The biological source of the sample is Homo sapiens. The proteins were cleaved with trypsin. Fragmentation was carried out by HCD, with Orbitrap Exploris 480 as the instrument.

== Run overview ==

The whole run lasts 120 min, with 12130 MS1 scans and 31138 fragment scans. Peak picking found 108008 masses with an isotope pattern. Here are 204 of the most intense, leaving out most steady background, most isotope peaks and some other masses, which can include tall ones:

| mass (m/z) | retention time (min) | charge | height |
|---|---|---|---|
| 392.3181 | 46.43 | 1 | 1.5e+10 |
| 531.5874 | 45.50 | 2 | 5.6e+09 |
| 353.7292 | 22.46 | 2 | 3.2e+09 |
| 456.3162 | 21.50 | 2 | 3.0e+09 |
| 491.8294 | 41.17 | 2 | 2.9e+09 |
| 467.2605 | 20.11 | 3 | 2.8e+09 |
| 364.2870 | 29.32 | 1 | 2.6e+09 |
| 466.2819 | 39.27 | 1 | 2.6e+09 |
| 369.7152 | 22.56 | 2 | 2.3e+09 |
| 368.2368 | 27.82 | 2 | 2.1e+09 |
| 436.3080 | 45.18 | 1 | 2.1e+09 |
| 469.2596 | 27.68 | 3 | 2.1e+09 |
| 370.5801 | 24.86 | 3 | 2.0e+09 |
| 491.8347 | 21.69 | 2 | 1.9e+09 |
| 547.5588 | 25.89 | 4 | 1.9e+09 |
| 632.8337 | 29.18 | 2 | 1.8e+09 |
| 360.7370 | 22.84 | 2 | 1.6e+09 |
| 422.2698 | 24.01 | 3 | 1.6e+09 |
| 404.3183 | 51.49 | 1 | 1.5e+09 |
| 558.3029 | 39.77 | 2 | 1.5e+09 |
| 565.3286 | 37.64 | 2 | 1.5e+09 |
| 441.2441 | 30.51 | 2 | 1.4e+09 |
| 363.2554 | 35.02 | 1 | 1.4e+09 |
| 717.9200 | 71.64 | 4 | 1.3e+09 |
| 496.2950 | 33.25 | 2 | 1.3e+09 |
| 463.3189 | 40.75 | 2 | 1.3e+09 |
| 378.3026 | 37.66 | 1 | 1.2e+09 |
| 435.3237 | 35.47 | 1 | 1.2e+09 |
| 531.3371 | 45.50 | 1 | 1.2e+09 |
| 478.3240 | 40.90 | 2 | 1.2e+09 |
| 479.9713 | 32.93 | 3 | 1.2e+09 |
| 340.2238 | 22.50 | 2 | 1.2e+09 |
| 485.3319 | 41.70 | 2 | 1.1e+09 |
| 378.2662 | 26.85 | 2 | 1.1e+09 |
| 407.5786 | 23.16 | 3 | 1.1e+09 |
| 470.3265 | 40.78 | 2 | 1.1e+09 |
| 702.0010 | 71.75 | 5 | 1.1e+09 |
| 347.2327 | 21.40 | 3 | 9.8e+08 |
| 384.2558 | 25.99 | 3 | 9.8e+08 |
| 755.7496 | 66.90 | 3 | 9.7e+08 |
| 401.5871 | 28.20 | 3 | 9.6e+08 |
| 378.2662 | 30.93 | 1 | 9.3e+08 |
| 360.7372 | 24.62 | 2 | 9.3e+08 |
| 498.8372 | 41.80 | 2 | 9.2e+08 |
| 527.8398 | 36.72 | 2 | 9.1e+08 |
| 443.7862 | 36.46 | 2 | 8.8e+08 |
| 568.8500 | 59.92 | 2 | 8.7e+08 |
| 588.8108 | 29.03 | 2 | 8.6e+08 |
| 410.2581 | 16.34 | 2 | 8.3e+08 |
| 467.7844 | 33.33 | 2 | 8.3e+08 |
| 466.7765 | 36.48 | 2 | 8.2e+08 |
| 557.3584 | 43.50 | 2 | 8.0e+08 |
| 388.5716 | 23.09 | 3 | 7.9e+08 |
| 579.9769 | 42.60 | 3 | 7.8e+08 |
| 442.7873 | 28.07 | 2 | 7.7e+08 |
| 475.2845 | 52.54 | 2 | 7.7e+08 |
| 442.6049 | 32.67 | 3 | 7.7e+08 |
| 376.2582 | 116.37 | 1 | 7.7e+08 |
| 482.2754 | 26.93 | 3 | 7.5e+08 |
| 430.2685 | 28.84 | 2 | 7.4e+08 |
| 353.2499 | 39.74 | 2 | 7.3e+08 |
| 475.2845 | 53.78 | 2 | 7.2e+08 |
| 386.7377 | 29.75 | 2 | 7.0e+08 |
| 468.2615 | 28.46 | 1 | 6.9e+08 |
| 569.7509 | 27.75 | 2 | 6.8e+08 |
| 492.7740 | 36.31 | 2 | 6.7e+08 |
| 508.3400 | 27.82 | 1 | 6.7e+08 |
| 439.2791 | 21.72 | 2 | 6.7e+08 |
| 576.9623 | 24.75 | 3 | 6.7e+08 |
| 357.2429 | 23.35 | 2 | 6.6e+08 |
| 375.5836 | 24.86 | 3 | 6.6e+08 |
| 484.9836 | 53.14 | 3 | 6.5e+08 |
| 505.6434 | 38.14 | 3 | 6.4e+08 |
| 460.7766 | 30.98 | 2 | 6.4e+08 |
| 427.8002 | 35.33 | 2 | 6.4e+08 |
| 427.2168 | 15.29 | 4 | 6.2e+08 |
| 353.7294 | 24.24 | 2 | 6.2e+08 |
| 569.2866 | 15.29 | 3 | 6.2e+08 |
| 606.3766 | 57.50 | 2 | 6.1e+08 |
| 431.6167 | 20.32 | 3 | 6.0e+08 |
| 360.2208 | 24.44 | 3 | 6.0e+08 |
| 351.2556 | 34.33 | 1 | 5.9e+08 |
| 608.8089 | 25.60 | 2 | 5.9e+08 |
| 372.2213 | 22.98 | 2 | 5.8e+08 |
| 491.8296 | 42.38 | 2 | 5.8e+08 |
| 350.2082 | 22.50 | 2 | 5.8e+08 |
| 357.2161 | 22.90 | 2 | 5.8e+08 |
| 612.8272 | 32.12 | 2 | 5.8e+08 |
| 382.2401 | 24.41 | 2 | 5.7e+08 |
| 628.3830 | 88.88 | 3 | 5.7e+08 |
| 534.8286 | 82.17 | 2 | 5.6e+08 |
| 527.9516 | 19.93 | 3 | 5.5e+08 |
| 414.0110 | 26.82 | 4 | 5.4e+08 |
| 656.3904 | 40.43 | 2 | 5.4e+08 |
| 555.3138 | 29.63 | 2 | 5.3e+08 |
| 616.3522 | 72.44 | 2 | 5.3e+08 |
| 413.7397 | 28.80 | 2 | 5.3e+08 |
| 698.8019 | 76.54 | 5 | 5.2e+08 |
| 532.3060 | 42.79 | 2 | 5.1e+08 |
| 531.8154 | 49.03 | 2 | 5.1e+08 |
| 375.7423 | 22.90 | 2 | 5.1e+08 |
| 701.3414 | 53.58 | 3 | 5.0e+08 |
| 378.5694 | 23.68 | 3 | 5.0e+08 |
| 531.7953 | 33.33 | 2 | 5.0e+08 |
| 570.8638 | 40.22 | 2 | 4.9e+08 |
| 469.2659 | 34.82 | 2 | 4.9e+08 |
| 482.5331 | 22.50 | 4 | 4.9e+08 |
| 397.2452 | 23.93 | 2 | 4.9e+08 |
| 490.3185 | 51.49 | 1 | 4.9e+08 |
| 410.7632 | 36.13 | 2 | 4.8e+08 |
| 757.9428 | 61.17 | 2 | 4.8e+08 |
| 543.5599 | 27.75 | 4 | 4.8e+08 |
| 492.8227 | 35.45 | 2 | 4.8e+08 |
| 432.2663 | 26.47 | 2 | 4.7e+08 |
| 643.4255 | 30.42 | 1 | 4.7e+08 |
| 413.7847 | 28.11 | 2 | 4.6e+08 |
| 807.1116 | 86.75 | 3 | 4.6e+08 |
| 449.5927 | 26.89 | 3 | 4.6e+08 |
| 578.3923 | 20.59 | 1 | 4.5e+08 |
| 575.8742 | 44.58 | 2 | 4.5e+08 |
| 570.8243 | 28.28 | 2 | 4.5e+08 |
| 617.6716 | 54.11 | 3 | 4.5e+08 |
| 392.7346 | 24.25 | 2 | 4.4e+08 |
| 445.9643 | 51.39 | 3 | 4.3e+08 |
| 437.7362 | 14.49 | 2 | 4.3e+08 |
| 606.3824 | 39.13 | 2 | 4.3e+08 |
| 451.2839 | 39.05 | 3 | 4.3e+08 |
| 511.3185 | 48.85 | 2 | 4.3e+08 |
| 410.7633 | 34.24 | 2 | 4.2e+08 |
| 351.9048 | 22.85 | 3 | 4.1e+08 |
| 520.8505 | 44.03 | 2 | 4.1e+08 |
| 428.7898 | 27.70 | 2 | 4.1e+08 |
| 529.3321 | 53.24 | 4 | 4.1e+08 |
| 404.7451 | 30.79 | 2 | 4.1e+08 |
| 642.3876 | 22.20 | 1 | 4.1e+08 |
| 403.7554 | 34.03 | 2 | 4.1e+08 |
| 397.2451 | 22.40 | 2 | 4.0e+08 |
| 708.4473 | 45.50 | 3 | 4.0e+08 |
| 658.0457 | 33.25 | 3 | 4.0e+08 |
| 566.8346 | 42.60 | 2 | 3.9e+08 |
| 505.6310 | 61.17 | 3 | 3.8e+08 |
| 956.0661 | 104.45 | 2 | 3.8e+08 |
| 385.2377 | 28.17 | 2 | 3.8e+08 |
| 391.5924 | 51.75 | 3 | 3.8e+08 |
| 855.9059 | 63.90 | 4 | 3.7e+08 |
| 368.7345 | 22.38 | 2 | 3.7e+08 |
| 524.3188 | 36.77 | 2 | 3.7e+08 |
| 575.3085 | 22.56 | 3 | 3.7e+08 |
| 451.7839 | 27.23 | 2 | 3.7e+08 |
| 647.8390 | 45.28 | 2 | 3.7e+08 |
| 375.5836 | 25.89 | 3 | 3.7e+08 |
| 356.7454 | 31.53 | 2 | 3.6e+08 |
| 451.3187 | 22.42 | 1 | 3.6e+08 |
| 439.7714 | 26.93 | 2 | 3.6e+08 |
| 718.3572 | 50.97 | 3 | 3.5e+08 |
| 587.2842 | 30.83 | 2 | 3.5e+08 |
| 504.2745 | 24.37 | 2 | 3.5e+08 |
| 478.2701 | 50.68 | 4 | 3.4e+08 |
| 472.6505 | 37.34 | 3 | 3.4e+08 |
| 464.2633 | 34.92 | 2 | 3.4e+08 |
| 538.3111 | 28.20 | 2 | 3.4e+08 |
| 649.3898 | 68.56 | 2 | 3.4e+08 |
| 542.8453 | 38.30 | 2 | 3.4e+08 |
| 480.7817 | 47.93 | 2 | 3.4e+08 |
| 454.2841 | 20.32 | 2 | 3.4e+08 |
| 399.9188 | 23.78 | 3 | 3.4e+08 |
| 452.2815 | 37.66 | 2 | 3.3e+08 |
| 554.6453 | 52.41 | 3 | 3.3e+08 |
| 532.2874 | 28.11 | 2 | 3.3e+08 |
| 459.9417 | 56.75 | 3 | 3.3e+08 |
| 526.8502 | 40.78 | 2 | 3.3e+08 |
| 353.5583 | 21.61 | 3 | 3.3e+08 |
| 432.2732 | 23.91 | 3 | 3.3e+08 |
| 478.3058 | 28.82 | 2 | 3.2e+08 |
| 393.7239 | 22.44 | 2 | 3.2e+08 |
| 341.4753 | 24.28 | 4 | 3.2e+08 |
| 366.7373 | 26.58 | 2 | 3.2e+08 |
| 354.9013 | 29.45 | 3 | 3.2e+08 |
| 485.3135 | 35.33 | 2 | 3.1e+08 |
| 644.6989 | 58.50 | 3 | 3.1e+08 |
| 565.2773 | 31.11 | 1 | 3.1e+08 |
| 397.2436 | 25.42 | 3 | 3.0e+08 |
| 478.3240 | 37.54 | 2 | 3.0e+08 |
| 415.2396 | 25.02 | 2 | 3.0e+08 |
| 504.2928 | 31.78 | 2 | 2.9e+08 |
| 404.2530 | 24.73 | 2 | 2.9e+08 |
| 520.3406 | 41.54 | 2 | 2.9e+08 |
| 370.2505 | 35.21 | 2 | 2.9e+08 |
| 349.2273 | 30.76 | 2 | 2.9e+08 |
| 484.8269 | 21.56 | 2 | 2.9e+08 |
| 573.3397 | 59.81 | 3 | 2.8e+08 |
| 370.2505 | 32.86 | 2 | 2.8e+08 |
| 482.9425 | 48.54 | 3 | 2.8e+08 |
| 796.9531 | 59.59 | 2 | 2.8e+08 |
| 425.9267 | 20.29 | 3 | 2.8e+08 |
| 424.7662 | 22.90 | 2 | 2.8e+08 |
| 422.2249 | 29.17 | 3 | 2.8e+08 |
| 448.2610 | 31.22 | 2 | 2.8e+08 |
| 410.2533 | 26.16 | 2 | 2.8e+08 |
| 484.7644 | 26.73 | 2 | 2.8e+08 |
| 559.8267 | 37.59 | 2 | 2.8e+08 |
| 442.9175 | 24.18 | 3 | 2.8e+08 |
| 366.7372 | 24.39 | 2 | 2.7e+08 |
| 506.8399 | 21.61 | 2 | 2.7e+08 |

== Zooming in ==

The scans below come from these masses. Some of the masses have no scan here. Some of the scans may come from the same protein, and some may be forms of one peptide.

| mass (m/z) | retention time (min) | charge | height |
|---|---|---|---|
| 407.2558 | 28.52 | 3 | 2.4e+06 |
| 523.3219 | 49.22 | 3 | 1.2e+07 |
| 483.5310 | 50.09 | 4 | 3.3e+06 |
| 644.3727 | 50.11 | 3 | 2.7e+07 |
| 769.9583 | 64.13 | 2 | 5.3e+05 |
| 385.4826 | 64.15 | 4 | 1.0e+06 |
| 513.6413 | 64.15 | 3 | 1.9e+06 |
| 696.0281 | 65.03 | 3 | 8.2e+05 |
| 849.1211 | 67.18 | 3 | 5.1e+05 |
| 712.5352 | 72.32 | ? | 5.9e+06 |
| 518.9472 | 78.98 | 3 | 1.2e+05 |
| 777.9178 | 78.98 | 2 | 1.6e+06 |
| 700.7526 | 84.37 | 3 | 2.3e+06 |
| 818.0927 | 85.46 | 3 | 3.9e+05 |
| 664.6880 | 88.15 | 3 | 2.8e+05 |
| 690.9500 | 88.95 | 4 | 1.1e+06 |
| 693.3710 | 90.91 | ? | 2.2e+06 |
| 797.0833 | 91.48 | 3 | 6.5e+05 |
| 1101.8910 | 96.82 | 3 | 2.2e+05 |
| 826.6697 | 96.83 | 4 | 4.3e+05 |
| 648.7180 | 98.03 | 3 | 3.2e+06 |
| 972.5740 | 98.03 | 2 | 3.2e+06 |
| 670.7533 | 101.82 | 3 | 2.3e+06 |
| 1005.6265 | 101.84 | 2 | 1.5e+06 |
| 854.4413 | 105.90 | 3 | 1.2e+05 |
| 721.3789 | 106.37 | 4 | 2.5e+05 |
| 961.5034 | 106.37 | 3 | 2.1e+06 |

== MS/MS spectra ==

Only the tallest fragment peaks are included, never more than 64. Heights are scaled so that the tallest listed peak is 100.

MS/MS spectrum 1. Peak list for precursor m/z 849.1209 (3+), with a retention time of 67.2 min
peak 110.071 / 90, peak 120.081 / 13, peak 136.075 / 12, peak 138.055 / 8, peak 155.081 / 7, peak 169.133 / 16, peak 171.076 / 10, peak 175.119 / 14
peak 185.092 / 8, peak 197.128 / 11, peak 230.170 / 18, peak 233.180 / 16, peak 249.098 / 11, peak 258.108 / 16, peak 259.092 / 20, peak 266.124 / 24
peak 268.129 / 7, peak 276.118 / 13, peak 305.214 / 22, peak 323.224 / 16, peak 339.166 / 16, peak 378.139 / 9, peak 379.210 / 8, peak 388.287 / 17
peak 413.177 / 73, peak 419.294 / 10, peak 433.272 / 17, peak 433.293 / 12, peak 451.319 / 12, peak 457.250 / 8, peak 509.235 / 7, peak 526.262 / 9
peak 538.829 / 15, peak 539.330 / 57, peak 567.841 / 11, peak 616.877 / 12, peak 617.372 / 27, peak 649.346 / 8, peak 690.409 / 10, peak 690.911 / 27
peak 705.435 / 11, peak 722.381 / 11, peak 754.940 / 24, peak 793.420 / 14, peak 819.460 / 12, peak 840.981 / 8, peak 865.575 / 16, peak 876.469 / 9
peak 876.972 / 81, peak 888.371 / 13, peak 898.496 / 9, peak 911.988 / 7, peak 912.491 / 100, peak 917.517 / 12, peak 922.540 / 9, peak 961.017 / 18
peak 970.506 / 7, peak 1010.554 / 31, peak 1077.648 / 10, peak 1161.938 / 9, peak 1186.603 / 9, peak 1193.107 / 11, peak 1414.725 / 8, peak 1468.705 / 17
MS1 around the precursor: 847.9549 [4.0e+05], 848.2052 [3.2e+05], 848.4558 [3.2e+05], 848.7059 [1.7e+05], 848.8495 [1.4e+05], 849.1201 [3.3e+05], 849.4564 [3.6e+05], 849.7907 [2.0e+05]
First choice: [TMTpro]-QK[TMTpro]PDGVFQEDAPVIHQE (99%)
Peak annotations:
110.07 H immonium
120.08 F immonium
169.13 internal-PV-CO
197.13 internal-PV
258.11 y2-H2O
259.09 y2-NH3
266.12 internal-HQ
276.12 y2
305.21 tag ion
379.21 internal-IHQ
413.18 y3
433.27 b1
433.29 b2^2
509.24 y4-NH3
526.26 y4
539.33 b4^2
567.84 b5^2
617.37 b6^2
690.91 b7^2
722.38 y6
754.94 b8^2
793.42 y7
819.46 b9^2
865.58 b2
876.97 b10^2
912.49 b11^2
961.02 b12^2
1010.55 b13^2
1077.65 b4
1468.71 y13

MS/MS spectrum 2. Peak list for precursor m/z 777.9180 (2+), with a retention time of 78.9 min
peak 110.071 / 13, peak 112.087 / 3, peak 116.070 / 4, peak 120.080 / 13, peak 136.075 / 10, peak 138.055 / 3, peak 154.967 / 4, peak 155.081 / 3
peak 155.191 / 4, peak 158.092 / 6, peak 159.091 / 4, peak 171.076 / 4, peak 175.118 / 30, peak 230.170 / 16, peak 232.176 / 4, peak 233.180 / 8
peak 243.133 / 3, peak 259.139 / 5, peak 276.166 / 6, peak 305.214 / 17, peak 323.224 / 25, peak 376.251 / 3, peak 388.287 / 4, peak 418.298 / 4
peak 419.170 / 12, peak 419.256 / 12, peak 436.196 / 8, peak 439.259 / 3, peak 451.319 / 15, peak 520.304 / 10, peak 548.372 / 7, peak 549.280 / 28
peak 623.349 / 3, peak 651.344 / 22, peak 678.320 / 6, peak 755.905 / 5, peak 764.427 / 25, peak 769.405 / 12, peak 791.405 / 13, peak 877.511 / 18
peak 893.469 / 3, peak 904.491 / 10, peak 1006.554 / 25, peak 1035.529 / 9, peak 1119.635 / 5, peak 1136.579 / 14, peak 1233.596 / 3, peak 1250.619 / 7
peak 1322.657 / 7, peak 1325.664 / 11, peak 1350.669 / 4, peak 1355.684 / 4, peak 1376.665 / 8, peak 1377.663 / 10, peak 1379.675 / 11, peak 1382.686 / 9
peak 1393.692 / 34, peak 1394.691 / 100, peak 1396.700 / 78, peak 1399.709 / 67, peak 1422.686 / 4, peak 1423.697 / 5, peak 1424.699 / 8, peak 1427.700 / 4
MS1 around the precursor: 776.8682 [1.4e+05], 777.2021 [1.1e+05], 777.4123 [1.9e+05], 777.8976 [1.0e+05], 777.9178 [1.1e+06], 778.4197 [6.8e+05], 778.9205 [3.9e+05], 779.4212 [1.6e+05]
First choice: [TMTpro]-NTMILEIC[Carbamidomethyl]TR (99%)
Peak annotations:
112.09 R-NH3 immonium
158.09 y1-NH3
175.12 y1
259.14 y2-NH3
276.17 y2
305.21 tag ion
419.17 y3-NH3
419.26 b1
436.20 y3
520.30 b2
549.28 y4
623.35 a3
651.34 b3
678.32 y5
764.43 b4
769.41 p-NH3^2
791.41 y6
877.51 b5
904.49 y7
1006.55 b6
1035.53 y8
1119.64 b7
1136.58 y9

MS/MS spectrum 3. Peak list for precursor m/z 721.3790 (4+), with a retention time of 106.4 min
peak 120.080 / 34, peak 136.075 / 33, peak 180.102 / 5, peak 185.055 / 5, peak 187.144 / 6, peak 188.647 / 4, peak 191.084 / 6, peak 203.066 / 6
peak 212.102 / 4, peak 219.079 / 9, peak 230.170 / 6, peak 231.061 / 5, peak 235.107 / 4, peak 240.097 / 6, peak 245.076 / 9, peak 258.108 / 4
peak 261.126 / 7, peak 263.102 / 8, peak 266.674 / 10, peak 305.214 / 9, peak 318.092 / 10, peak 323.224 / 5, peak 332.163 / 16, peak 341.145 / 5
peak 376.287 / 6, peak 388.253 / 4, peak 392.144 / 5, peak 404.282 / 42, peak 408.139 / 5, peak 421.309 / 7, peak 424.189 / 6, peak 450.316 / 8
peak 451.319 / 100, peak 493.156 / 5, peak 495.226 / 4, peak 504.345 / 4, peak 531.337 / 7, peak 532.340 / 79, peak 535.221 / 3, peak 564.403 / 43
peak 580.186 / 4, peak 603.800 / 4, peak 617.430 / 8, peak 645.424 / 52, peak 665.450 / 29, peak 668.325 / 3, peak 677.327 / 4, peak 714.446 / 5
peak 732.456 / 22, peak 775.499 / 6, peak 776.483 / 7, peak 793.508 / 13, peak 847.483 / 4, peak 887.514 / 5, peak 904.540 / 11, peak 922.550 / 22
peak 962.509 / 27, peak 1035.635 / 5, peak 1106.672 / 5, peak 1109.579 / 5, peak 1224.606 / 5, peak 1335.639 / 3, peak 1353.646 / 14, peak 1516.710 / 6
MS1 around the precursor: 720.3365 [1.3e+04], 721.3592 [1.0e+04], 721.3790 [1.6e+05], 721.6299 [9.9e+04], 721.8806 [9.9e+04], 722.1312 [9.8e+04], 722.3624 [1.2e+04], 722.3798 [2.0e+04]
First choice: [TMTpro]-VQLSN[Deamidated]DFDEYIM[Oxidation]AIEQTIK[TMTpro] (99%)
Peak annotations:
120.08 F immonium
136.08 Y immonium
185.06 internal-SN[Deamidated]-H2O
191.08 internal-M[Oxidation]A-CO
203.07 internal-SN[Deamidated]
219.08 internal-M[Oxidation]A
231.06 internal-N[Deamidated]D
235.11 internal-DF-CO
240.10 internal-EQ-H2O
245.08 internal-DE
258.11 internal-EQ
261.13 internal-IM[Oxidation]
263.10 internal-DF
305.21 tag ion
318.09 internal-SN[Deamidated]D
332.16 internal-IM[Oxidation]A
376.29 a1
388.25 y4-H2O^2
392.14 internal-FDE
404.28 b1
408.14 internal-DEY
424.19 internal-YIM[Oxidation]
451.32 y1
493.16 internal-N[Deamidated]DFD
495.23 internal-YIM[Oxidation]A
504.35 a2
532.34 b2
564.40 y2
617.43 a3
645.42 b3
665.45 y3
714.45 b4-H2O
732.46 b4
775.50 y4-H2O
776.48 y4-NH3
793.51 y4
847.48 b5
904.54 y5-H2O
922.55 y5
962.51 b6
1035.64 y6
1106.67 y7
1109.58 b7
1224.61 b8
1335.64 b9-H2O
1353.65 b9
1516.71 b10

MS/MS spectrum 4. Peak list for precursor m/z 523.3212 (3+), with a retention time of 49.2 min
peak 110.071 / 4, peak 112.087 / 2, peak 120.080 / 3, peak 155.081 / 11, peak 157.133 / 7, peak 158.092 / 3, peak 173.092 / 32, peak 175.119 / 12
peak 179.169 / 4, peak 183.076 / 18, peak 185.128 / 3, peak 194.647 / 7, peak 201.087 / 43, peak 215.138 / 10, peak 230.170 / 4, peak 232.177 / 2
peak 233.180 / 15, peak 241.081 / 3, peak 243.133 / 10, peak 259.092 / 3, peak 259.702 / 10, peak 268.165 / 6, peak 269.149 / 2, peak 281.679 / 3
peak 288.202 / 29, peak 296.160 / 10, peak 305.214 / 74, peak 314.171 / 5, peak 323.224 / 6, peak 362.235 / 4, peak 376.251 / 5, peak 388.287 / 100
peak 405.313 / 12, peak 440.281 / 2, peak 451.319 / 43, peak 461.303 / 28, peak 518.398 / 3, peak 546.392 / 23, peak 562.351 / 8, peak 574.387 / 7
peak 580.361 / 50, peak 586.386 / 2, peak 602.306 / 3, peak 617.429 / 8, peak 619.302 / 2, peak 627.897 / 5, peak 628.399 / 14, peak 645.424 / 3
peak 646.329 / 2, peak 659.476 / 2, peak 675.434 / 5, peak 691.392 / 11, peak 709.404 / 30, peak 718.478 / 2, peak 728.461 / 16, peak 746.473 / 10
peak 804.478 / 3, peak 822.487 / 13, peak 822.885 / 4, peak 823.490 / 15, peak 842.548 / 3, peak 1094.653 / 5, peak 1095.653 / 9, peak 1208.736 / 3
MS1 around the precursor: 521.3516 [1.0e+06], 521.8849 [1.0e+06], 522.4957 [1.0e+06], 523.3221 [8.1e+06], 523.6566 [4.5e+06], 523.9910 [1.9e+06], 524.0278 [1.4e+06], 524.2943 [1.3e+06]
First choice: EALK[TMTpro]LEEK[TMTpro] (99%)
Peak annotations:
173.09 a2
183.08 b2-H2O
201.09 b2
281.68 y2-H2O^2
296.16 b3-H2O
305.21 tag ion
314.17 b3
451.32 y1
562.35 y2-H2O
580.36 y2
617.43 internal-ALK[TMTpro]
627.90 y5^2
659.48 internal-LK[TMTpro]L
675.43 y6-H2O^2
691.39 y3-H2O
709.40 y3
718.48 a4
728.46 b4-H2O
746.47 b4
804.48 y4-H2O
822.49 y4

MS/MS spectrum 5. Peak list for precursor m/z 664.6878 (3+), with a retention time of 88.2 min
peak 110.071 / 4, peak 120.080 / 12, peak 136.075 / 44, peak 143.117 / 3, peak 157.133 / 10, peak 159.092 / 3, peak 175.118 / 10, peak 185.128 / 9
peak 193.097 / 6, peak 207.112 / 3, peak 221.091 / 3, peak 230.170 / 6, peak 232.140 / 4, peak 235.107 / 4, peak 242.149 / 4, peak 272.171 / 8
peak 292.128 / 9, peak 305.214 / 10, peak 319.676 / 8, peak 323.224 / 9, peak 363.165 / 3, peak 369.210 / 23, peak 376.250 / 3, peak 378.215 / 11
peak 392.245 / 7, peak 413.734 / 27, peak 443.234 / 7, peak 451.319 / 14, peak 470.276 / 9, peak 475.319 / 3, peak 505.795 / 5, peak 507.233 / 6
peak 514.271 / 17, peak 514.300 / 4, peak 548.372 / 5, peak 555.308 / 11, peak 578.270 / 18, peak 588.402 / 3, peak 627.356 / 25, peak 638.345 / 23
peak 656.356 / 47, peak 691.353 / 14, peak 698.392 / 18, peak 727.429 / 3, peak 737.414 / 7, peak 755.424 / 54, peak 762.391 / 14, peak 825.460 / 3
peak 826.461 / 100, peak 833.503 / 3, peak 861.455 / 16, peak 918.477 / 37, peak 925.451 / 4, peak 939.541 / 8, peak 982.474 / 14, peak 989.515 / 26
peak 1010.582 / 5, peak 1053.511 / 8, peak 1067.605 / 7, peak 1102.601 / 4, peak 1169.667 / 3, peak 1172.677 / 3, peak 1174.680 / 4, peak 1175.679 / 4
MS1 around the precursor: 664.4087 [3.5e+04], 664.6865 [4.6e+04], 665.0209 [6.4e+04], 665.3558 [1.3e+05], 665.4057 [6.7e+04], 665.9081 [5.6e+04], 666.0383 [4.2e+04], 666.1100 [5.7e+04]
First choice: [TMTpro]-SYTVAIAGYALAQM[Oxidation]GR (99%)
Peak annotations:
136.08 Y immonium
157.13 internal-AI-CO
175.12 y1
185.13 internal-AI
193.10 internal-GY-CO
207.11 internal-YA-CO
221.09 internal-GY
232.14 y2
235.11 internal-YA
242.15 internal-IAG
292.13 internal-AGY
305.21 tag ion
363.17 internal-AGYA
392.25 b1
443.23 y4-CH4SO
507.23 y4
514.27 y5-CH4SO
555.31 b2
578.27 y5
627.36 y6-CH4SO
638.35 b3-H2O
656.36 b3
691.35 y6
698.39 y7-CH4SO
727.43 a4
737.41 b4-H2O
755.42 b4
762.39 y7
826.46 b5
861.46 y8-CH4SO
918.48 y9-CH4SO
925.45 y8
939.54 b6
982.47 y9
989.52 y10-CH4SO
1010.58 b7
1053.51 y10
1067.61 b8
1102.60 y11-CH4SO

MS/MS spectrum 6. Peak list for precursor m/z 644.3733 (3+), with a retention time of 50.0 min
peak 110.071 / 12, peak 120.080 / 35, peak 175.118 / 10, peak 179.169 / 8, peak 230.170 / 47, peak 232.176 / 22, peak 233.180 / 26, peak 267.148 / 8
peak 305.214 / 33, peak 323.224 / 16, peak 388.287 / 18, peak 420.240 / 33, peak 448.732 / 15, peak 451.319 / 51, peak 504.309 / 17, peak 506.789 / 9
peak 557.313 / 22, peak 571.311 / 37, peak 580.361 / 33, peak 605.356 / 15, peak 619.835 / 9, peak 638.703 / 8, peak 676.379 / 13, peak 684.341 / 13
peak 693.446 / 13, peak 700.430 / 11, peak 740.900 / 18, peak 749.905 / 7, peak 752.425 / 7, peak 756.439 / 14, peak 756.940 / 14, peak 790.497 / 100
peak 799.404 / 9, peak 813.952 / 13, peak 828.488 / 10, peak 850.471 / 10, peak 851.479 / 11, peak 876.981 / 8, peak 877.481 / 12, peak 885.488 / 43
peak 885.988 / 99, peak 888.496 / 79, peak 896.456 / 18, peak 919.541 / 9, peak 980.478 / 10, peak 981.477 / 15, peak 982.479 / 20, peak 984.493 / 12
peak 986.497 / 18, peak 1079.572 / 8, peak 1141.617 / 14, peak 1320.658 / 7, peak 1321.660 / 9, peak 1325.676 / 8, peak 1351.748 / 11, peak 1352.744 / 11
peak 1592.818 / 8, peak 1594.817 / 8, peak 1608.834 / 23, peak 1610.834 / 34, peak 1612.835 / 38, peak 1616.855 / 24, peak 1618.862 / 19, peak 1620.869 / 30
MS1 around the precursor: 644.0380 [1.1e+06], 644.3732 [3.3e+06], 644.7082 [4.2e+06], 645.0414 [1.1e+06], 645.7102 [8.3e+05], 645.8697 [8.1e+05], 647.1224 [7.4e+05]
First choice: [TMTpro]-DK[TMTpro]C[Carbamidomethyl]EPLEK[TMTpro] (99%)
Peak annotations:
305.21 tag ion
420.24 b1
451.32 y1
506.79 b3^2
571.31 b4^2
580.36 y2
619.84 b5^2
638.70 p-NH3^3
676.38 b6^2
693.45 y3
740.90 b7^2
756.44 y7^2
756.94 y7^2 13C
790.50 y4
919.54 y5
1079.57 y6
1141.62 b4
1351.75 b6
1352.74 b6 13C

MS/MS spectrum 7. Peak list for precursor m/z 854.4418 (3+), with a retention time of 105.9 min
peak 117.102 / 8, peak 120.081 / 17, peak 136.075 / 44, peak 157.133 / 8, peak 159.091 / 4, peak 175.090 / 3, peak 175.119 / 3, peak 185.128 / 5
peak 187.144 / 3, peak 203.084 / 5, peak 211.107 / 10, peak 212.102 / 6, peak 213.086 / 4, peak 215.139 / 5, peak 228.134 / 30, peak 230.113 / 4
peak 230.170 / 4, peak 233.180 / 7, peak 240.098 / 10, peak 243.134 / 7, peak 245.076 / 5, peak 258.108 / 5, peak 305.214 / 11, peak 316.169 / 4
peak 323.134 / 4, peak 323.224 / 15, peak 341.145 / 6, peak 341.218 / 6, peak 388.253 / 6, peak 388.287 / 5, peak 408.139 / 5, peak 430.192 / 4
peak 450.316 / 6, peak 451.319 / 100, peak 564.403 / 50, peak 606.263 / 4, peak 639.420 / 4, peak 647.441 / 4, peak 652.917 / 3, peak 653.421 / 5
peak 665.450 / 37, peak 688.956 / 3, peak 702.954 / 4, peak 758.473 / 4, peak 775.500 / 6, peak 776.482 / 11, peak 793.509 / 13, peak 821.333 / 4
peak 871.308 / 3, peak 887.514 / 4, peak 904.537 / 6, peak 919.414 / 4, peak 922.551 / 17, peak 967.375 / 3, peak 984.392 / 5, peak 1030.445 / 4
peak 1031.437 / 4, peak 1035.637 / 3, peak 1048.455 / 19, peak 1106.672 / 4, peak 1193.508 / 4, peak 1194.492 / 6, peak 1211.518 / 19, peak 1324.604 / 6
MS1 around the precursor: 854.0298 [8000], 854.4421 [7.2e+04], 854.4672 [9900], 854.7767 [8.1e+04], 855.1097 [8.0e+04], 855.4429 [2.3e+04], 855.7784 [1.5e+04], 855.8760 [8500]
Compared with scan 3, the neutral mass is about 321.18 Da lighter. Recurring here: scan 3's y1, y2, y3, y4, y5, y6 and y7.
First choice: VQLSNDFDEYIMAIEQTIK[TMTpro] (99%)
Peak annotations:
120.08 F immonium
136.08 Y immonium
157.13 internal-AI-CO
175.09 internal-MA-CO
185.13 internal-AI
187.14 internal-TI-CO
203.08 internal-MA
211.11 b2-NH3
212.10 internal-QT-H2O
215.14 internal-TI
228.13 b2
230.11 internal-QT
240.10 internal-EQ-H2O
243.13 internal-IE
245.08 internal-DE
258.11 internal-EQ
305.21 tag ion
316.17 internal-IMA
341.22 b3
388.25 y4-H2O^2
408.14 internal-DEY
430.19 internal-LSND
451.32 y1
564.40 y2
647.44 y3-H2O
665.45 y3
775.50 y4-H2O
776.48 y4-NH3
793.51 y4
904.54 y5-H2O
919.41 b8
922.55 y5
1030.45 b9-H2O
1031.44 b9-NH3
1035.64 y6
1048.46 b9
1106.67 y7
1193.51 b10-H2O
1194.49 b10-NH3
1211.52 b10
1324.60 b11

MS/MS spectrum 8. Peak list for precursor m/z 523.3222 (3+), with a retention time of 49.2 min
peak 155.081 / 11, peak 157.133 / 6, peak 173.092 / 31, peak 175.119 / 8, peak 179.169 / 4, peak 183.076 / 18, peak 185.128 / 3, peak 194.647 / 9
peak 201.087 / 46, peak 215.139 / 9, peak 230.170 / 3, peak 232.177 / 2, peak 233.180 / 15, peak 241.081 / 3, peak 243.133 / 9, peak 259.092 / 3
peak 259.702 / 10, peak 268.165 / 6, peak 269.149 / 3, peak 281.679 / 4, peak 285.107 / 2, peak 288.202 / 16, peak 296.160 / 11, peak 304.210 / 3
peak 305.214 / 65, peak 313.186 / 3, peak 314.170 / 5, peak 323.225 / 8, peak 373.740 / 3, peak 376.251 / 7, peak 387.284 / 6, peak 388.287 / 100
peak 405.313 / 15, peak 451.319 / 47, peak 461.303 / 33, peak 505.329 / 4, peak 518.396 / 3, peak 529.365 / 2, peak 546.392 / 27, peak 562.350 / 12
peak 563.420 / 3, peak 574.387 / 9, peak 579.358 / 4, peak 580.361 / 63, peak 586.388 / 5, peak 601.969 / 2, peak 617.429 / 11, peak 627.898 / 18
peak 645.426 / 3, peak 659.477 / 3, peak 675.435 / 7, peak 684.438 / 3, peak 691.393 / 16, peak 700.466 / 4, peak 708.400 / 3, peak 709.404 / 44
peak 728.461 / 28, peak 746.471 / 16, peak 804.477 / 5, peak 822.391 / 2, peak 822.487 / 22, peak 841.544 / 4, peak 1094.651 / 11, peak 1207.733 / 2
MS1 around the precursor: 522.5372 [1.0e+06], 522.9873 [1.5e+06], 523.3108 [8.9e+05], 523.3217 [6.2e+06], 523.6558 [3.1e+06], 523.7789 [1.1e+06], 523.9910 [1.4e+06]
Same precursor as scan 4 and at about the same time. The peaks in common include that scan's b2, b3, b4, y1, y2, y3, y4 and y5^2.
First choice: EALK[TMTpro]LEEK[TMTpro] (99%)
Peak annotations:
157.13 internal-AL-CO
173.09 a2
183.08 b2-H2O
185.13 internal-AL
201.09 b2
215.14 internal-LE-CO
241.08 internal-EE-H2O
243.13 internal-LE
259.09 internal-EE
281.68 y2-H2O^2
296.16 b3-H2O
305.21 tag ion
314.17 b3
373.74 b4^2
451.32 y1
518.40 internal-LK[TMTpro]-CO
546.39 internal-LK[TMTpro]
562.35 y2-H2O
580.36 y2
617.43 internal-ALK[TMTpro]
627.90 y5^2
659.48 internal-LK[TMTpro]L
675.44 y6-H2O^2
684.44 y6^2
691.39 y3-H2O
709.40 y3
728.46 b4-H2O
746.47 b4
804.48 y4-H2O
822.49 y4
841.54 b5-H2O

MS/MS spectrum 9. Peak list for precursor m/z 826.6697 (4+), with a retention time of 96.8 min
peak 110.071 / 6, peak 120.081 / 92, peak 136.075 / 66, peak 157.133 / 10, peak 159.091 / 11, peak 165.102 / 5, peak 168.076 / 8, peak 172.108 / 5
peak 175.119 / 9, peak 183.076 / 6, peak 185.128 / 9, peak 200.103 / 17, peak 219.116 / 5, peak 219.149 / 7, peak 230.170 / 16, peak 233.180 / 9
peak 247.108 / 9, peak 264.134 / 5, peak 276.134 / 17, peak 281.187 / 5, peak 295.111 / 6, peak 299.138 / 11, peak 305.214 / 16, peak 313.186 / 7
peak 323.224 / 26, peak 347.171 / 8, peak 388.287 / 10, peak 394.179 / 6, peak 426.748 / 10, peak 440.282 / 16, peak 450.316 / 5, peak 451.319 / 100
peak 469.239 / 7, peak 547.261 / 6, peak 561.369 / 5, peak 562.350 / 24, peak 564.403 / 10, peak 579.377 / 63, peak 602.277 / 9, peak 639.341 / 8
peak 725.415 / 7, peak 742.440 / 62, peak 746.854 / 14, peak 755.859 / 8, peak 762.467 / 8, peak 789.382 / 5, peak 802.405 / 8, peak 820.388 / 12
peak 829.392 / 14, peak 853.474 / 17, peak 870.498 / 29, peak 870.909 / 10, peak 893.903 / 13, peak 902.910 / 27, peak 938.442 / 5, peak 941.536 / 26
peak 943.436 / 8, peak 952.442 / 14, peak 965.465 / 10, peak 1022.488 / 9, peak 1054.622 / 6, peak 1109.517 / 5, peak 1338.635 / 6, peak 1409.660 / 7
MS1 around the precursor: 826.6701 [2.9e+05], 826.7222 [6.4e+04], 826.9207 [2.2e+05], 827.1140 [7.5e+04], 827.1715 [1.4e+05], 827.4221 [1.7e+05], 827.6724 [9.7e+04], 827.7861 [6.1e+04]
First choice: [TMTpro]-YYGGGYGSTQATFM[Oxidation]VFQALAQYQK[TMTpro] (99%)
Peak annotations:
120.08 F immonium
136.08 Y immonium
157.13 internal-AL-CO
172.11 internal-QA-CO
185.13 internal-AL
200.10 internal-QA
219.12 internal-M[Oxidation]V-CO
247.11 internal-M[Oxidation]V
276.13 internal-FQ
295.11 internal-FM[Oxidation]
305.21 tag ion
313.19 internal-QAL
347.17 internal-FQA
394.18 internal-FM[Oxidation]V
440.28 a1
451.32 y1
561.37 y2-H2O
562.35 y2-NH3
579.38 y2
725.42 y3-NH3
742.44 y3
802.41 b5
853.47 y4-NH3
870.50 y4
941.54 y5
965.47 b6
1022.49 b7
1054.62 y6
1109.52 b8
1338.64 b10
1409.66 b11

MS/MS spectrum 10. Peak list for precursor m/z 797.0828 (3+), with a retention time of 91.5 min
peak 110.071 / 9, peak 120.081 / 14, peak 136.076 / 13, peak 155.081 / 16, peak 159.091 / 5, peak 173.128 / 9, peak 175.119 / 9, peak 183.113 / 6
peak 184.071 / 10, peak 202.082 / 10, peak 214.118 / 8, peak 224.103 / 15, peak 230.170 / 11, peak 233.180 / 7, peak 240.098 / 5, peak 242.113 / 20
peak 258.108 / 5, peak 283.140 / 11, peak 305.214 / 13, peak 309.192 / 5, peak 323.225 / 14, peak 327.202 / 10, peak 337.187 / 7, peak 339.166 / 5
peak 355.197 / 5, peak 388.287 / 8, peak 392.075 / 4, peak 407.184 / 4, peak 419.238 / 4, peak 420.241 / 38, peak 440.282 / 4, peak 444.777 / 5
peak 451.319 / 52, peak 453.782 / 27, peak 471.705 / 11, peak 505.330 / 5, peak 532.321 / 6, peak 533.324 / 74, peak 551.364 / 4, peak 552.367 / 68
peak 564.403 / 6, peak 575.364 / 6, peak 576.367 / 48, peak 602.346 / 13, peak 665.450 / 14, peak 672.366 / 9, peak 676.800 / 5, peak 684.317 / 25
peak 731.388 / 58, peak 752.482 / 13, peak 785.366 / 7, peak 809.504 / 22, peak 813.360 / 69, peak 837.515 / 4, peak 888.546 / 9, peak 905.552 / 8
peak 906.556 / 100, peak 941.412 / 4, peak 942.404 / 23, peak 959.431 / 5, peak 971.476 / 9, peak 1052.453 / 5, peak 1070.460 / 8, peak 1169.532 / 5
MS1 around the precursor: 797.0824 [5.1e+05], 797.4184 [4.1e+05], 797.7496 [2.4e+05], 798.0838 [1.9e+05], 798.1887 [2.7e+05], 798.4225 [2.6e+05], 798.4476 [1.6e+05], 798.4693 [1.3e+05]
First choice: [TMTpro]-DIC[Trioxidation]EEQVNSLPGSITK[TMTpro] (90%)
Peak annotations:
155.08 internal-PG
184.07 internal-NS-H2O
202.08 internal-NS
214.12 internal-VN
224.10 internal-PGS-H2O
240.10 internal-EQ-H2O
242.11 internal-PGS
258.11 internal-EQ
305.21 tag ion
355.20 internal-SLPG
420.24 b1
444.78 y6-H2O^2
451.32 y1
453.78 y6^2
505.33 a2
533.32 b2
552.37 y2
602.35 y9-NH3^2
665.45 y3
684.32 b3
752.48 y4
785.37 a4
809.50 y5
813.36 b4
888.55 y6-H2O
906.56 y6
942.40 b5
1052.45 b6-H2O
1070.46 b6
1169.53 b7

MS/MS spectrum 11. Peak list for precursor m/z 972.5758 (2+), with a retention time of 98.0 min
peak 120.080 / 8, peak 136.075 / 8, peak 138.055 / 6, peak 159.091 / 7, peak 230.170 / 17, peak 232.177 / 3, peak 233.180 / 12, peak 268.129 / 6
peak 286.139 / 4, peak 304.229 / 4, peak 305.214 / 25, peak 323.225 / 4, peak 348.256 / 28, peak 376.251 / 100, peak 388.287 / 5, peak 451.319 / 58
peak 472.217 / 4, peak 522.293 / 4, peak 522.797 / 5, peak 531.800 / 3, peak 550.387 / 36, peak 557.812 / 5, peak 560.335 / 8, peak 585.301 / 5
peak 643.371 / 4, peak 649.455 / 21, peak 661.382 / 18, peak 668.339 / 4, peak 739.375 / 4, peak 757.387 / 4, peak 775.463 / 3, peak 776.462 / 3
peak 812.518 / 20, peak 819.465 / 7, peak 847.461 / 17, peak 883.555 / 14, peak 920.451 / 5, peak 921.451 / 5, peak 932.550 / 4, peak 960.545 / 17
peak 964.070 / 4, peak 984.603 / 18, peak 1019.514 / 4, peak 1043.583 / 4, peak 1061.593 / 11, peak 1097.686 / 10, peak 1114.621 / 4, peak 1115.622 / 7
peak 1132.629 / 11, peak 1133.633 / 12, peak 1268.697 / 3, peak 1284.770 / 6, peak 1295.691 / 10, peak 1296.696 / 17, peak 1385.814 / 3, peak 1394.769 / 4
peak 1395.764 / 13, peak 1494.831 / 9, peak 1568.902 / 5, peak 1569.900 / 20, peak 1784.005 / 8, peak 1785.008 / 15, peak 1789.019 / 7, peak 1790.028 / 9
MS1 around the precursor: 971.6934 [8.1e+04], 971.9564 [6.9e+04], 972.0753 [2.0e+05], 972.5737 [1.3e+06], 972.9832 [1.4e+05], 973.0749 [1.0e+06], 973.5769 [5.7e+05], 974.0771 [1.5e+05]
First choice: [TMTpro]-APSTWLTAYVVK[TMTpro] (99%)
Peak annotations:
136.08 Y immonium
159.09 W immonium
268.13 internal-PST-H2O
286.14 internal-PST
305.21 tag ion
348.26 a1
376.25 b1
451.32 y1
472.22 internal-PSTW
550.39 y2
560.34 b3
585.30 internal-PSTWL
643.37 b4-H2O
649.46 y3
661.38 b4
812.52 y4
819.47 a5
847.46 b5
883.56 y5
932.55 a6
960.55 b6
984.60 y6
1043.58 b7-H2O
1061.59 b7
1097.69 y7
1114.62 b8-H2O
1132.63 b8
1133.63 b8 13C
1295.69 b9
1394.77 b10
1568.90 y11

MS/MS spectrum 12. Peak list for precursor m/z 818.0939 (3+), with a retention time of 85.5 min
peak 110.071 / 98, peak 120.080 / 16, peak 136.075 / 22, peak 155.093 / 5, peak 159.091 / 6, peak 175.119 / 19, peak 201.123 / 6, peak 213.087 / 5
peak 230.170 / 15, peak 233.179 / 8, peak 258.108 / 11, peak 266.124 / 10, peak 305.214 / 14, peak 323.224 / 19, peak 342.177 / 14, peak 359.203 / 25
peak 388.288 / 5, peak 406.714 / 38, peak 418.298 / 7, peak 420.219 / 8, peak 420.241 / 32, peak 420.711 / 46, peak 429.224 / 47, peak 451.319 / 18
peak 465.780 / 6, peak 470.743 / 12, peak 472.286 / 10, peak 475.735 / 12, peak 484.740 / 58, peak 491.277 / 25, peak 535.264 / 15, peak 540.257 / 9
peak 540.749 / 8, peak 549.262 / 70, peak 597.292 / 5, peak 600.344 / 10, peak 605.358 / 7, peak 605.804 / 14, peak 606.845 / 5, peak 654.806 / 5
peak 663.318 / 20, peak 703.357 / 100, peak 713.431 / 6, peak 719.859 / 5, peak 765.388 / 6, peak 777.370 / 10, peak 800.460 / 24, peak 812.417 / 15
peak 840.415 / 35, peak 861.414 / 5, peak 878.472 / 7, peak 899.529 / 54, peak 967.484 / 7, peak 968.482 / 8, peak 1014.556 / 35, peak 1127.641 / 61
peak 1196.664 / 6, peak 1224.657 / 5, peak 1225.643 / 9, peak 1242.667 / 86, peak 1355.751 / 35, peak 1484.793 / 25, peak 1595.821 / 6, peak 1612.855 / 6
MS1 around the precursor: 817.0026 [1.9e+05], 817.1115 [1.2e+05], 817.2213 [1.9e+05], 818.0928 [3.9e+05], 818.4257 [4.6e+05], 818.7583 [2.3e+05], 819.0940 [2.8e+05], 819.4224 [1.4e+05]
First choice: [TMTpro]-DAPDHQELN[Deamidated]LDVSLQLPSR (99%)
Peak annotations:
110.07 H immonium
175.12 y1
201.12 internal-SL
213.09 internal-PD
258.11 internal-QE
266.12 internal-HQ
305.21 tag ion
342.18 y3-NH3
359.20 y3
420.24 b1
420.71 b5^2
472.29 y4
475.74 b6-H2O^2
484.74 b6^2
491.28 b2
540.26 b7-H2O^2
540.75 b7-NH3^2
549.26 b7^2
597.29 b8-NH3^2
600.34 y5
605.80 b8^2
654.81 b9-NH3^2
663.32 b9^2
703.36 b4
713.43 y6
719.86 b10^2
777.37 b11^2
800.46 y7
812.42 p-NH3^3
840.42 b5
861.41 b13-H2O^2
899.53 y8
968.48 b6
1014.56 y9
1127.64 y10
1224.66 y11-H2O
1225.64 y11-NH3
1242.67 y11
1355.75 y12
1484.79 y13
1595.82 y14-NH3
1612.86 y14

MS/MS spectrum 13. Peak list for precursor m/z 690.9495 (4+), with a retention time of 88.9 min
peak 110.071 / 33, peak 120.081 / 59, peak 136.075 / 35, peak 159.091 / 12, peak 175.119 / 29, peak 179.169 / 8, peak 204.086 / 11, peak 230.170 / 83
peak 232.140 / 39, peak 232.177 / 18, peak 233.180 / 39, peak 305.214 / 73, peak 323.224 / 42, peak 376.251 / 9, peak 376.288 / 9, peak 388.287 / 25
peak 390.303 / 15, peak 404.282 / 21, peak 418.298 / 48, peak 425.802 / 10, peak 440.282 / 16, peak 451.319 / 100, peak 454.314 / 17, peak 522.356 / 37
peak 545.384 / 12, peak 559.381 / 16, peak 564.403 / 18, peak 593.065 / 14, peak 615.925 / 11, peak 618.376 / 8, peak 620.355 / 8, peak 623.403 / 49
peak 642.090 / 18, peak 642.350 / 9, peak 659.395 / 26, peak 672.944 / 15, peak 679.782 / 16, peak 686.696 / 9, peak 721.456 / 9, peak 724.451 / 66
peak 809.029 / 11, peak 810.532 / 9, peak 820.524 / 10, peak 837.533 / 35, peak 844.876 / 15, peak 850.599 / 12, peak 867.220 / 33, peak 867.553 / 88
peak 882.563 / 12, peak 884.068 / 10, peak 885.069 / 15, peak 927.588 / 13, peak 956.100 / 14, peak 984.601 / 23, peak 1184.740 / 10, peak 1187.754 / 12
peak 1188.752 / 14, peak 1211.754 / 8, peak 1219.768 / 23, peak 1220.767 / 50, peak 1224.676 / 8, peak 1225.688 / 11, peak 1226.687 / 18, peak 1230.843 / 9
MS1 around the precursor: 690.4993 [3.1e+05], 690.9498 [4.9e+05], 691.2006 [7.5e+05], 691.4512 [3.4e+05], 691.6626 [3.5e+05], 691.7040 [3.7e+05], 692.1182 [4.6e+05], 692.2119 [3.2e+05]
First choice: [TMTpro]-LK[TMTpro]GPLLNK[TMTpro]FLTTAK[TMTpro] (99%)
Peak annotations:
120.08 F immonium
305.21 tag ion
390.30 a1
418.30 b1
425.80 b2^2
451.32 y1
454.31 b3^2
522.36 y2
559.38 b5^2
593.07 b8^3
615.93 b6^2
623.40 y3
642.09 b9^3
672.94 b7^2
679.78 b10^3
686.70 p-NH3^4
724.45 y4
837.53 y5
850.60 b2
927.59 y11^2
956.10 y12^2
984.60 y6
1230.84 b6

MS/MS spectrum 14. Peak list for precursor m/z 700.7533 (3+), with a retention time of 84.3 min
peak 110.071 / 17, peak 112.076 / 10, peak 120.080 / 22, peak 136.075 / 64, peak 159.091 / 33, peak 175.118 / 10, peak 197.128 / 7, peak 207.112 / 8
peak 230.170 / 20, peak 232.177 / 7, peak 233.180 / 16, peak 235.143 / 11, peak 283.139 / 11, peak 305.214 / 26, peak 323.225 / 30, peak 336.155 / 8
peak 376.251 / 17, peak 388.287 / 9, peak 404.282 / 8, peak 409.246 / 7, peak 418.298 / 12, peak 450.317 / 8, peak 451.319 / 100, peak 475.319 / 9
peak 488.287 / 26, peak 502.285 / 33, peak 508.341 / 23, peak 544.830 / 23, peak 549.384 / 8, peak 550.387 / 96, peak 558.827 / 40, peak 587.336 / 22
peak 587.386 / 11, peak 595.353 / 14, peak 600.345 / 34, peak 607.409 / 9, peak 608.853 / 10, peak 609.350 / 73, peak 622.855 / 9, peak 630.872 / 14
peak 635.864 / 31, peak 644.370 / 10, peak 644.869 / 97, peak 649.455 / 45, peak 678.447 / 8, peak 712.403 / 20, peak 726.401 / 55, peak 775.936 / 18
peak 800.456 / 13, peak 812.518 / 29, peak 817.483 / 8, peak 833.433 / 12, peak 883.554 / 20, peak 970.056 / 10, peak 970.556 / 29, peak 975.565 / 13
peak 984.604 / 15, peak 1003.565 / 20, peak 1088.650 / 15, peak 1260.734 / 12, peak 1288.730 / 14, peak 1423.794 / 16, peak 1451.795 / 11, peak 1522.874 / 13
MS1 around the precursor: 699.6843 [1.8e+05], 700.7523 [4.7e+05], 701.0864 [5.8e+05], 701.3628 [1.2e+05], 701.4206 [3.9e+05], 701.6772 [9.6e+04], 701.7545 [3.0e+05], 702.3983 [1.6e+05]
Compared with scan 11, this peptide measures about 156.10 Da heavier. Recurring here: that scan's y1, y2, y3, y4, y5 and y6. Shifted by that mass: scan 11's b4 to 817.48 (b5 here), b5 to 1003.57 (b6 here), b8 to 1288.73 (b9 here), b9 to 1451.80 (b10 here).
First choice: [TMTpro]-RAPSTWLTAYVVK[TMTpro] (99%)
Peak annotations:
136.08 Y immonium
159.09 W immonium
305.21 tag ion
336.16 internal-TAY
409.25 b5^2
451.32 y1
502.29 b6^2
550.39 y2
558.83 b7^2
600.35 b8-H2O^2
609.35 b8^2
635.86 b9-H2O^2
644.87 b9^2
649.46 y3
726.40 b10^2
775.94 b11^2
800.46 b5-NH3
812.52 y4
817.48 b5
883.55 y5
975.57 a6
984.60 y6
1003.57 b6
1260.73 a9
1288.73 b9
1423.79 a10
1451.80 b10

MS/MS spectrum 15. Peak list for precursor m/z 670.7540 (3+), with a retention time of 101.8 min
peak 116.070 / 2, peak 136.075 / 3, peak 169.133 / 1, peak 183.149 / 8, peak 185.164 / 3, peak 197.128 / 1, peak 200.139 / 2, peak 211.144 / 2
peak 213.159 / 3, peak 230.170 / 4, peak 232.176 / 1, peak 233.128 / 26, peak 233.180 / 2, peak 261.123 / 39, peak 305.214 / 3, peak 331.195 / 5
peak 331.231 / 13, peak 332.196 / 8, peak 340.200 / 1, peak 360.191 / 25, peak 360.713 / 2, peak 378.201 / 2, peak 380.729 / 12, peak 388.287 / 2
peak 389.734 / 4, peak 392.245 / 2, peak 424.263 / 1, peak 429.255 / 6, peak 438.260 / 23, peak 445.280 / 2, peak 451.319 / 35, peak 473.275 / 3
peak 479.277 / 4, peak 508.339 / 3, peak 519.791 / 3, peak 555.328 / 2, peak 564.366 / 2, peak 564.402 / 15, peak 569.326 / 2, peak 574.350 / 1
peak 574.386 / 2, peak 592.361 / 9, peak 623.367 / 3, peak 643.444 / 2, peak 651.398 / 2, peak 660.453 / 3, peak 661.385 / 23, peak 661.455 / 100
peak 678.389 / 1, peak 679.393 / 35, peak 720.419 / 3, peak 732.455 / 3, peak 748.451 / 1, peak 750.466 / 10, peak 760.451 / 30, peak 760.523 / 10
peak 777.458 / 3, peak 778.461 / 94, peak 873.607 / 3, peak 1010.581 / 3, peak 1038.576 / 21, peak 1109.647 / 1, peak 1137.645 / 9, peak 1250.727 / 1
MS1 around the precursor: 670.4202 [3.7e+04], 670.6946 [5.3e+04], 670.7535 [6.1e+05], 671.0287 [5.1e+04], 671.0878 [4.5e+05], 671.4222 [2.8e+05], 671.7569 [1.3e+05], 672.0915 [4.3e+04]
First choice: [TMTpro]-SSLSVPYVIVPLK[TMTpro] (99%)
Peak annotations:
136.08 Y immonium
169.13 internal-VP-CO
183.15 internal-PL-CO
185.16 internal-VI-CO
197.13 internal-VP
211.14 internal-PL
213.16 internal-VI
233.13 internal-PY-CO
261.12 internal-PY
305.21 tag ion
331.23 y3^2
360.19 internal-VPY
392.25 b1
451.32 y1
473.28 internal-PYVI
479.28 b2
564.37 a3
564.40 y2
574.35 b3-H2O
592.36 b3
643.44 y3-H2O
651.40 a4
661.39 b4-H2O
661.46 y3
679.39 b4
750.47 a5
760.45 b5-H2O
760.52 y4
778.46 b5
873.61 y5
1010.58 a7
1038.58 b7
1109.65 a8
1137.65 b8
1250.73 b9

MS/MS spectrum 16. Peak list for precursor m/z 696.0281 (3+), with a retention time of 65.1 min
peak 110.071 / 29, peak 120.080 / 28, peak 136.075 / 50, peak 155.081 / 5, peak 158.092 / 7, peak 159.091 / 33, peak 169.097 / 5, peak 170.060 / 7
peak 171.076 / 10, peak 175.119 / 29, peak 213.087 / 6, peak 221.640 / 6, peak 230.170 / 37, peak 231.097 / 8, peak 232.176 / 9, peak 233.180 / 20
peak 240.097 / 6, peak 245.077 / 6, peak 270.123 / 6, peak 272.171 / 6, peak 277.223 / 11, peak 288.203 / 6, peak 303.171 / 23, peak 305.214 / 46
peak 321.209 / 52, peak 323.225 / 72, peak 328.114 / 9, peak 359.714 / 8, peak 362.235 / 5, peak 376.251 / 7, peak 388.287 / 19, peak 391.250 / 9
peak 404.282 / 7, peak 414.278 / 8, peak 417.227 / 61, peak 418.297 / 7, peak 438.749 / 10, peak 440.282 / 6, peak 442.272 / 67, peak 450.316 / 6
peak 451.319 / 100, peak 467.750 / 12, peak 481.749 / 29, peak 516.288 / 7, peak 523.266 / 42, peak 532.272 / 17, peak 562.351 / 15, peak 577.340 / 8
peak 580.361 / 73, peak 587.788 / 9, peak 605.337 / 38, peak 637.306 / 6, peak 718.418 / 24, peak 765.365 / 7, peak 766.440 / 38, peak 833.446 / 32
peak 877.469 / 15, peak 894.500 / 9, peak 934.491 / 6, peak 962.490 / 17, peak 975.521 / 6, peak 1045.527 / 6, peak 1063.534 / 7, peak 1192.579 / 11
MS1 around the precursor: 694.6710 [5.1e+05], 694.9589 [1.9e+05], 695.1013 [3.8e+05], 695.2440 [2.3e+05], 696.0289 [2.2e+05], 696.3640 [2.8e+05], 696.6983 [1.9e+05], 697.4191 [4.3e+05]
First choice: [TMTpro]-HYLDETEQWEK[TMTpro] (99%)
Peak annotations:
110.07 H immonium
136.08 Y immonium
159.09 W immonium
213.09 internal-ET-H2O
221.64 b1^2
231.10 internal-ET
245.08 internal-DE
303.17 b2^2
305.21 tag ion
359.71 b3^2
414.28 a1
417.23 b4^2
438.75 y4-H2O^2
442.27 b1
451.32 y1
481.75 b5^2
523.27 b6-H2O^2
532.27 b6^2
562.35 y2-H2O
577.34 a2
580.36 y2
587.79 b7-H2O^2
605.34 b2
718.42 b3
766.44 y3
833.45 b4
877.47 y4-NH3
894.50 y4
934.49 a5
962.49 b5
1045.53 b6-H2O
1063.53 b6
1192.58 b7

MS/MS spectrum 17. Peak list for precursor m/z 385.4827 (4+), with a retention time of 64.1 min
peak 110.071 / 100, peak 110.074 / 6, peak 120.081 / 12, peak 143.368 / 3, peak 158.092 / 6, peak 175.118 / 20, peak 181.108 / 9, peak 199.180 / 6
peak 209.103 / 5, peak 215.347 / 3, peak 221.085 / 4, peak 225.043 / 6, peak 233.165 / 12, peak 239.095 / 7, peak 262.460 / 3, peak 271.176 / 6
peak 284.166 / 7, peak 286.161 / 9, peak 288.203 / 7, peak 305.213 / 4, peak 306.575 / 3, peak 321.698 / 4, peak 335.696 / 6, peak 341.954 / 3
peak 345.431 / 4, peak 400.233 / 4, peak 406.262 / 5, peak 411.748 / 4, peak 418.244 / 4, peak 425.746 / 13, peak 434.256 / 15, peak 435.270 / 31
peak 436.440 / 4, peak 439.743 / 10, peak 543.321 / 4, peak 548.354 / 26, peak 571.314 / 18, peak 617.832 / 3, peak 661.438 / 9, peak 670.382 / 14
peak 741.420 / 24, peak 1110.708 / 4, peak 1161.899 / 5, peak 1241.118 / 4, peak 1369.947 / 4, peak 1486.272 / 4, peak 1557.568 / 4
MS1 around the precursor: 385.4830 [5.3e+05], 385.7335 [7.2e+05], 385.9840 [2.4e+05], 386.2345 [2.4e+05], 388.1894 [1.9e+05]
First choice: [TMTpro]-EHVAHLLFLR (99%)
Peak annotations:
110.07 H immonium
120.08 F immonium
158.09 y1-NH3
175.12 y1
181.11 internal-AH-CO
209.10 internal-AH
271.18 y2-NH3
286.16 b2^2
288.20 y2
305.21 tag ion
335.70 b3^2
406.26 a1
418.24 y3-NH3
434.26 b1
435.27 y3
439.74 b5^2
543.32 a2
548.35 y4
571.31 b2
661.44 y5
670.38 b3
741.42 b4

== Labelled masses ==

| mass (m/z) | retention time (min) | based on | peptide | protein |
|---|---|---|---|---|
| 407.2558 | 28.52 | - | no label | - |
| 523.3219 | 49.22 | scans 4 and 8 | EALK[TMTpro]LEEK[TMTpro] | C3 |
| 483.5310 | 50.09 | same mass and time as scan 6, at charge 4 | [TMTpro]-DK[TMTpro]C[Carbamidomethyl]EPLEK[TMTpro] | ORM2 (or a close relative) |
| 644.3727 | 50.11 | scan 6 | [TMTpro]-DK[TMTpro]C[Carbamidomethyl]EPLEK[TMTpro] | ORM2 (or a close relative) |
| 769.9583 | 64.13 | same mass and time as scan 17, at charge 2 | [TMTpro]-EHVAHLLFLR | ORM2 |
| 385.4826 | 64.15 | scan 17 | [TMTpro]-EHVAHLLFLR | ORM2 |
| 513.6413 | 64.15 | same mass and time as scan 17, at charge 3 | [TMTpro]-EHVAHLLFLR | ORM2 |
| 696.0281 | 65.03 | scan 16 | [TMTpro]-HYLDETEQWEK[TMTpro] | C3 |
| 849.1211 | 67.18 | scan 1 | [TMTpro]-QK[TMTpro]PDGVFQEDAPVIHQE | C3 |
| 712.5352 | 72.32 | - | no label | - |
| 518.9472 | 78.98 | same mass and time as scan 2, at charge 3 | [TMTpro]-NTMILEIC[Carbamidomethyl]TR | C3 |
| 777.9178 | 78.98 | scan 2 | [TMTpro]-NTMILEIC[Carbamidomethyl]TR | C3 |
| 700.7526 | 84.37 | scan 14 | [TMTpro]-RAPSTWLTAYVVK[TMTpro] | C3 |
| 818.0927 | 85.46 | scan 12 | [TMTpro]-DAPDHQELN[Deamidated]LDVSLQLPSR | C3 |
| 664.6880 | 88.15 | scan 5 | [TMTpro]-SYTVAIAGYALAQM[Oxidation]GR | C3 |
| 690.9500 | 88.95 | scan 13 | [TMTpro]-LK[TMTpro]GPLLNK[TMTpro]FLTTAK[TMTpro] | C3 |
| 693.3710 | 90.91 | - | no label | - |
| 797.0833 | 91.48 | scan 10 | [TMTpro]-DIC[Trioxidation]EEQVNSLPGSITK[TMTpro] | C3 |
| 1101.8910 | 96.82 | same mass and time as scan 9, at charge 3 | [TMTpro]-YYGGGYGSTQATFM[Oxidation]VFQALAQYQK[TMTpro] | C3 |
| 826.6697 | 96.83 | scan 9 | [TMTpro]-YYGGGYGSTQATFM[Oxidation]VFQALAQYQK[TMTpro] | C3 |
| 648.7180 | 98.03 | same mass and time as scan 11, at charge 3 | [TMTpro]-APSTWLTAYVVK[TMTpro] | C3 |
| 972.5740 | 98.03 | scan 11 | [TMTpro]-APSTWLTAYVVK[TMTpro] | C3 |
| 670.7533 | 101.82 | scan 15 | [TMTpro]-SSLSVPYVIVPLK[TMTpro] | C3 |
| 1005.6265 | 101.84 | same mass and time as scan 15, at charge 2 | [TMTpro]-SSLSVPYVIVPLK[TMTpro] | C3 |
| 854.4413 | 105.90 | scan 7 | VQLSNDFDEYIMAIEQTIK[TMTpro] | C3 |
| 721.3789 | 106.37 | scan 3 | [TMTpro]-VQLSN[Deamidated]DFDEYIM[Oxidation]AIEQTIK[TMTpro] | C3 |
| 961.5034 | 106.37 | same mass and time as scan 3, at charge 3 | [TMTpro]-VQLSN[Deamidated]DFDEYIM[Oxidation]AIEQTIK[TMTpro] | C3 |

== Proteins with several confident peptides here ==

- Scans 1, 2, 3, 4, 5, 7, 8, 9, 10, 11, 12, 13, 14, 15 and 16: 13 peptides of Complement C3 (C3, P01024). These scans cover residues 892-904, 1026-1036, 1072-1084, 1112-1128, 1156-1171, 1186-1215, 1261-1303, 1382-1391, 1552-1570 and 1592-1599 of its 1663 residues.
- Scans 6 and 17: 2 peptides of Alpha-1-acid glycoprotein 2 (ORM2, P19652). These scans cover residues 114-123 and 181-188 of its 201 residues. 1 of the peptides could also come from a close relative.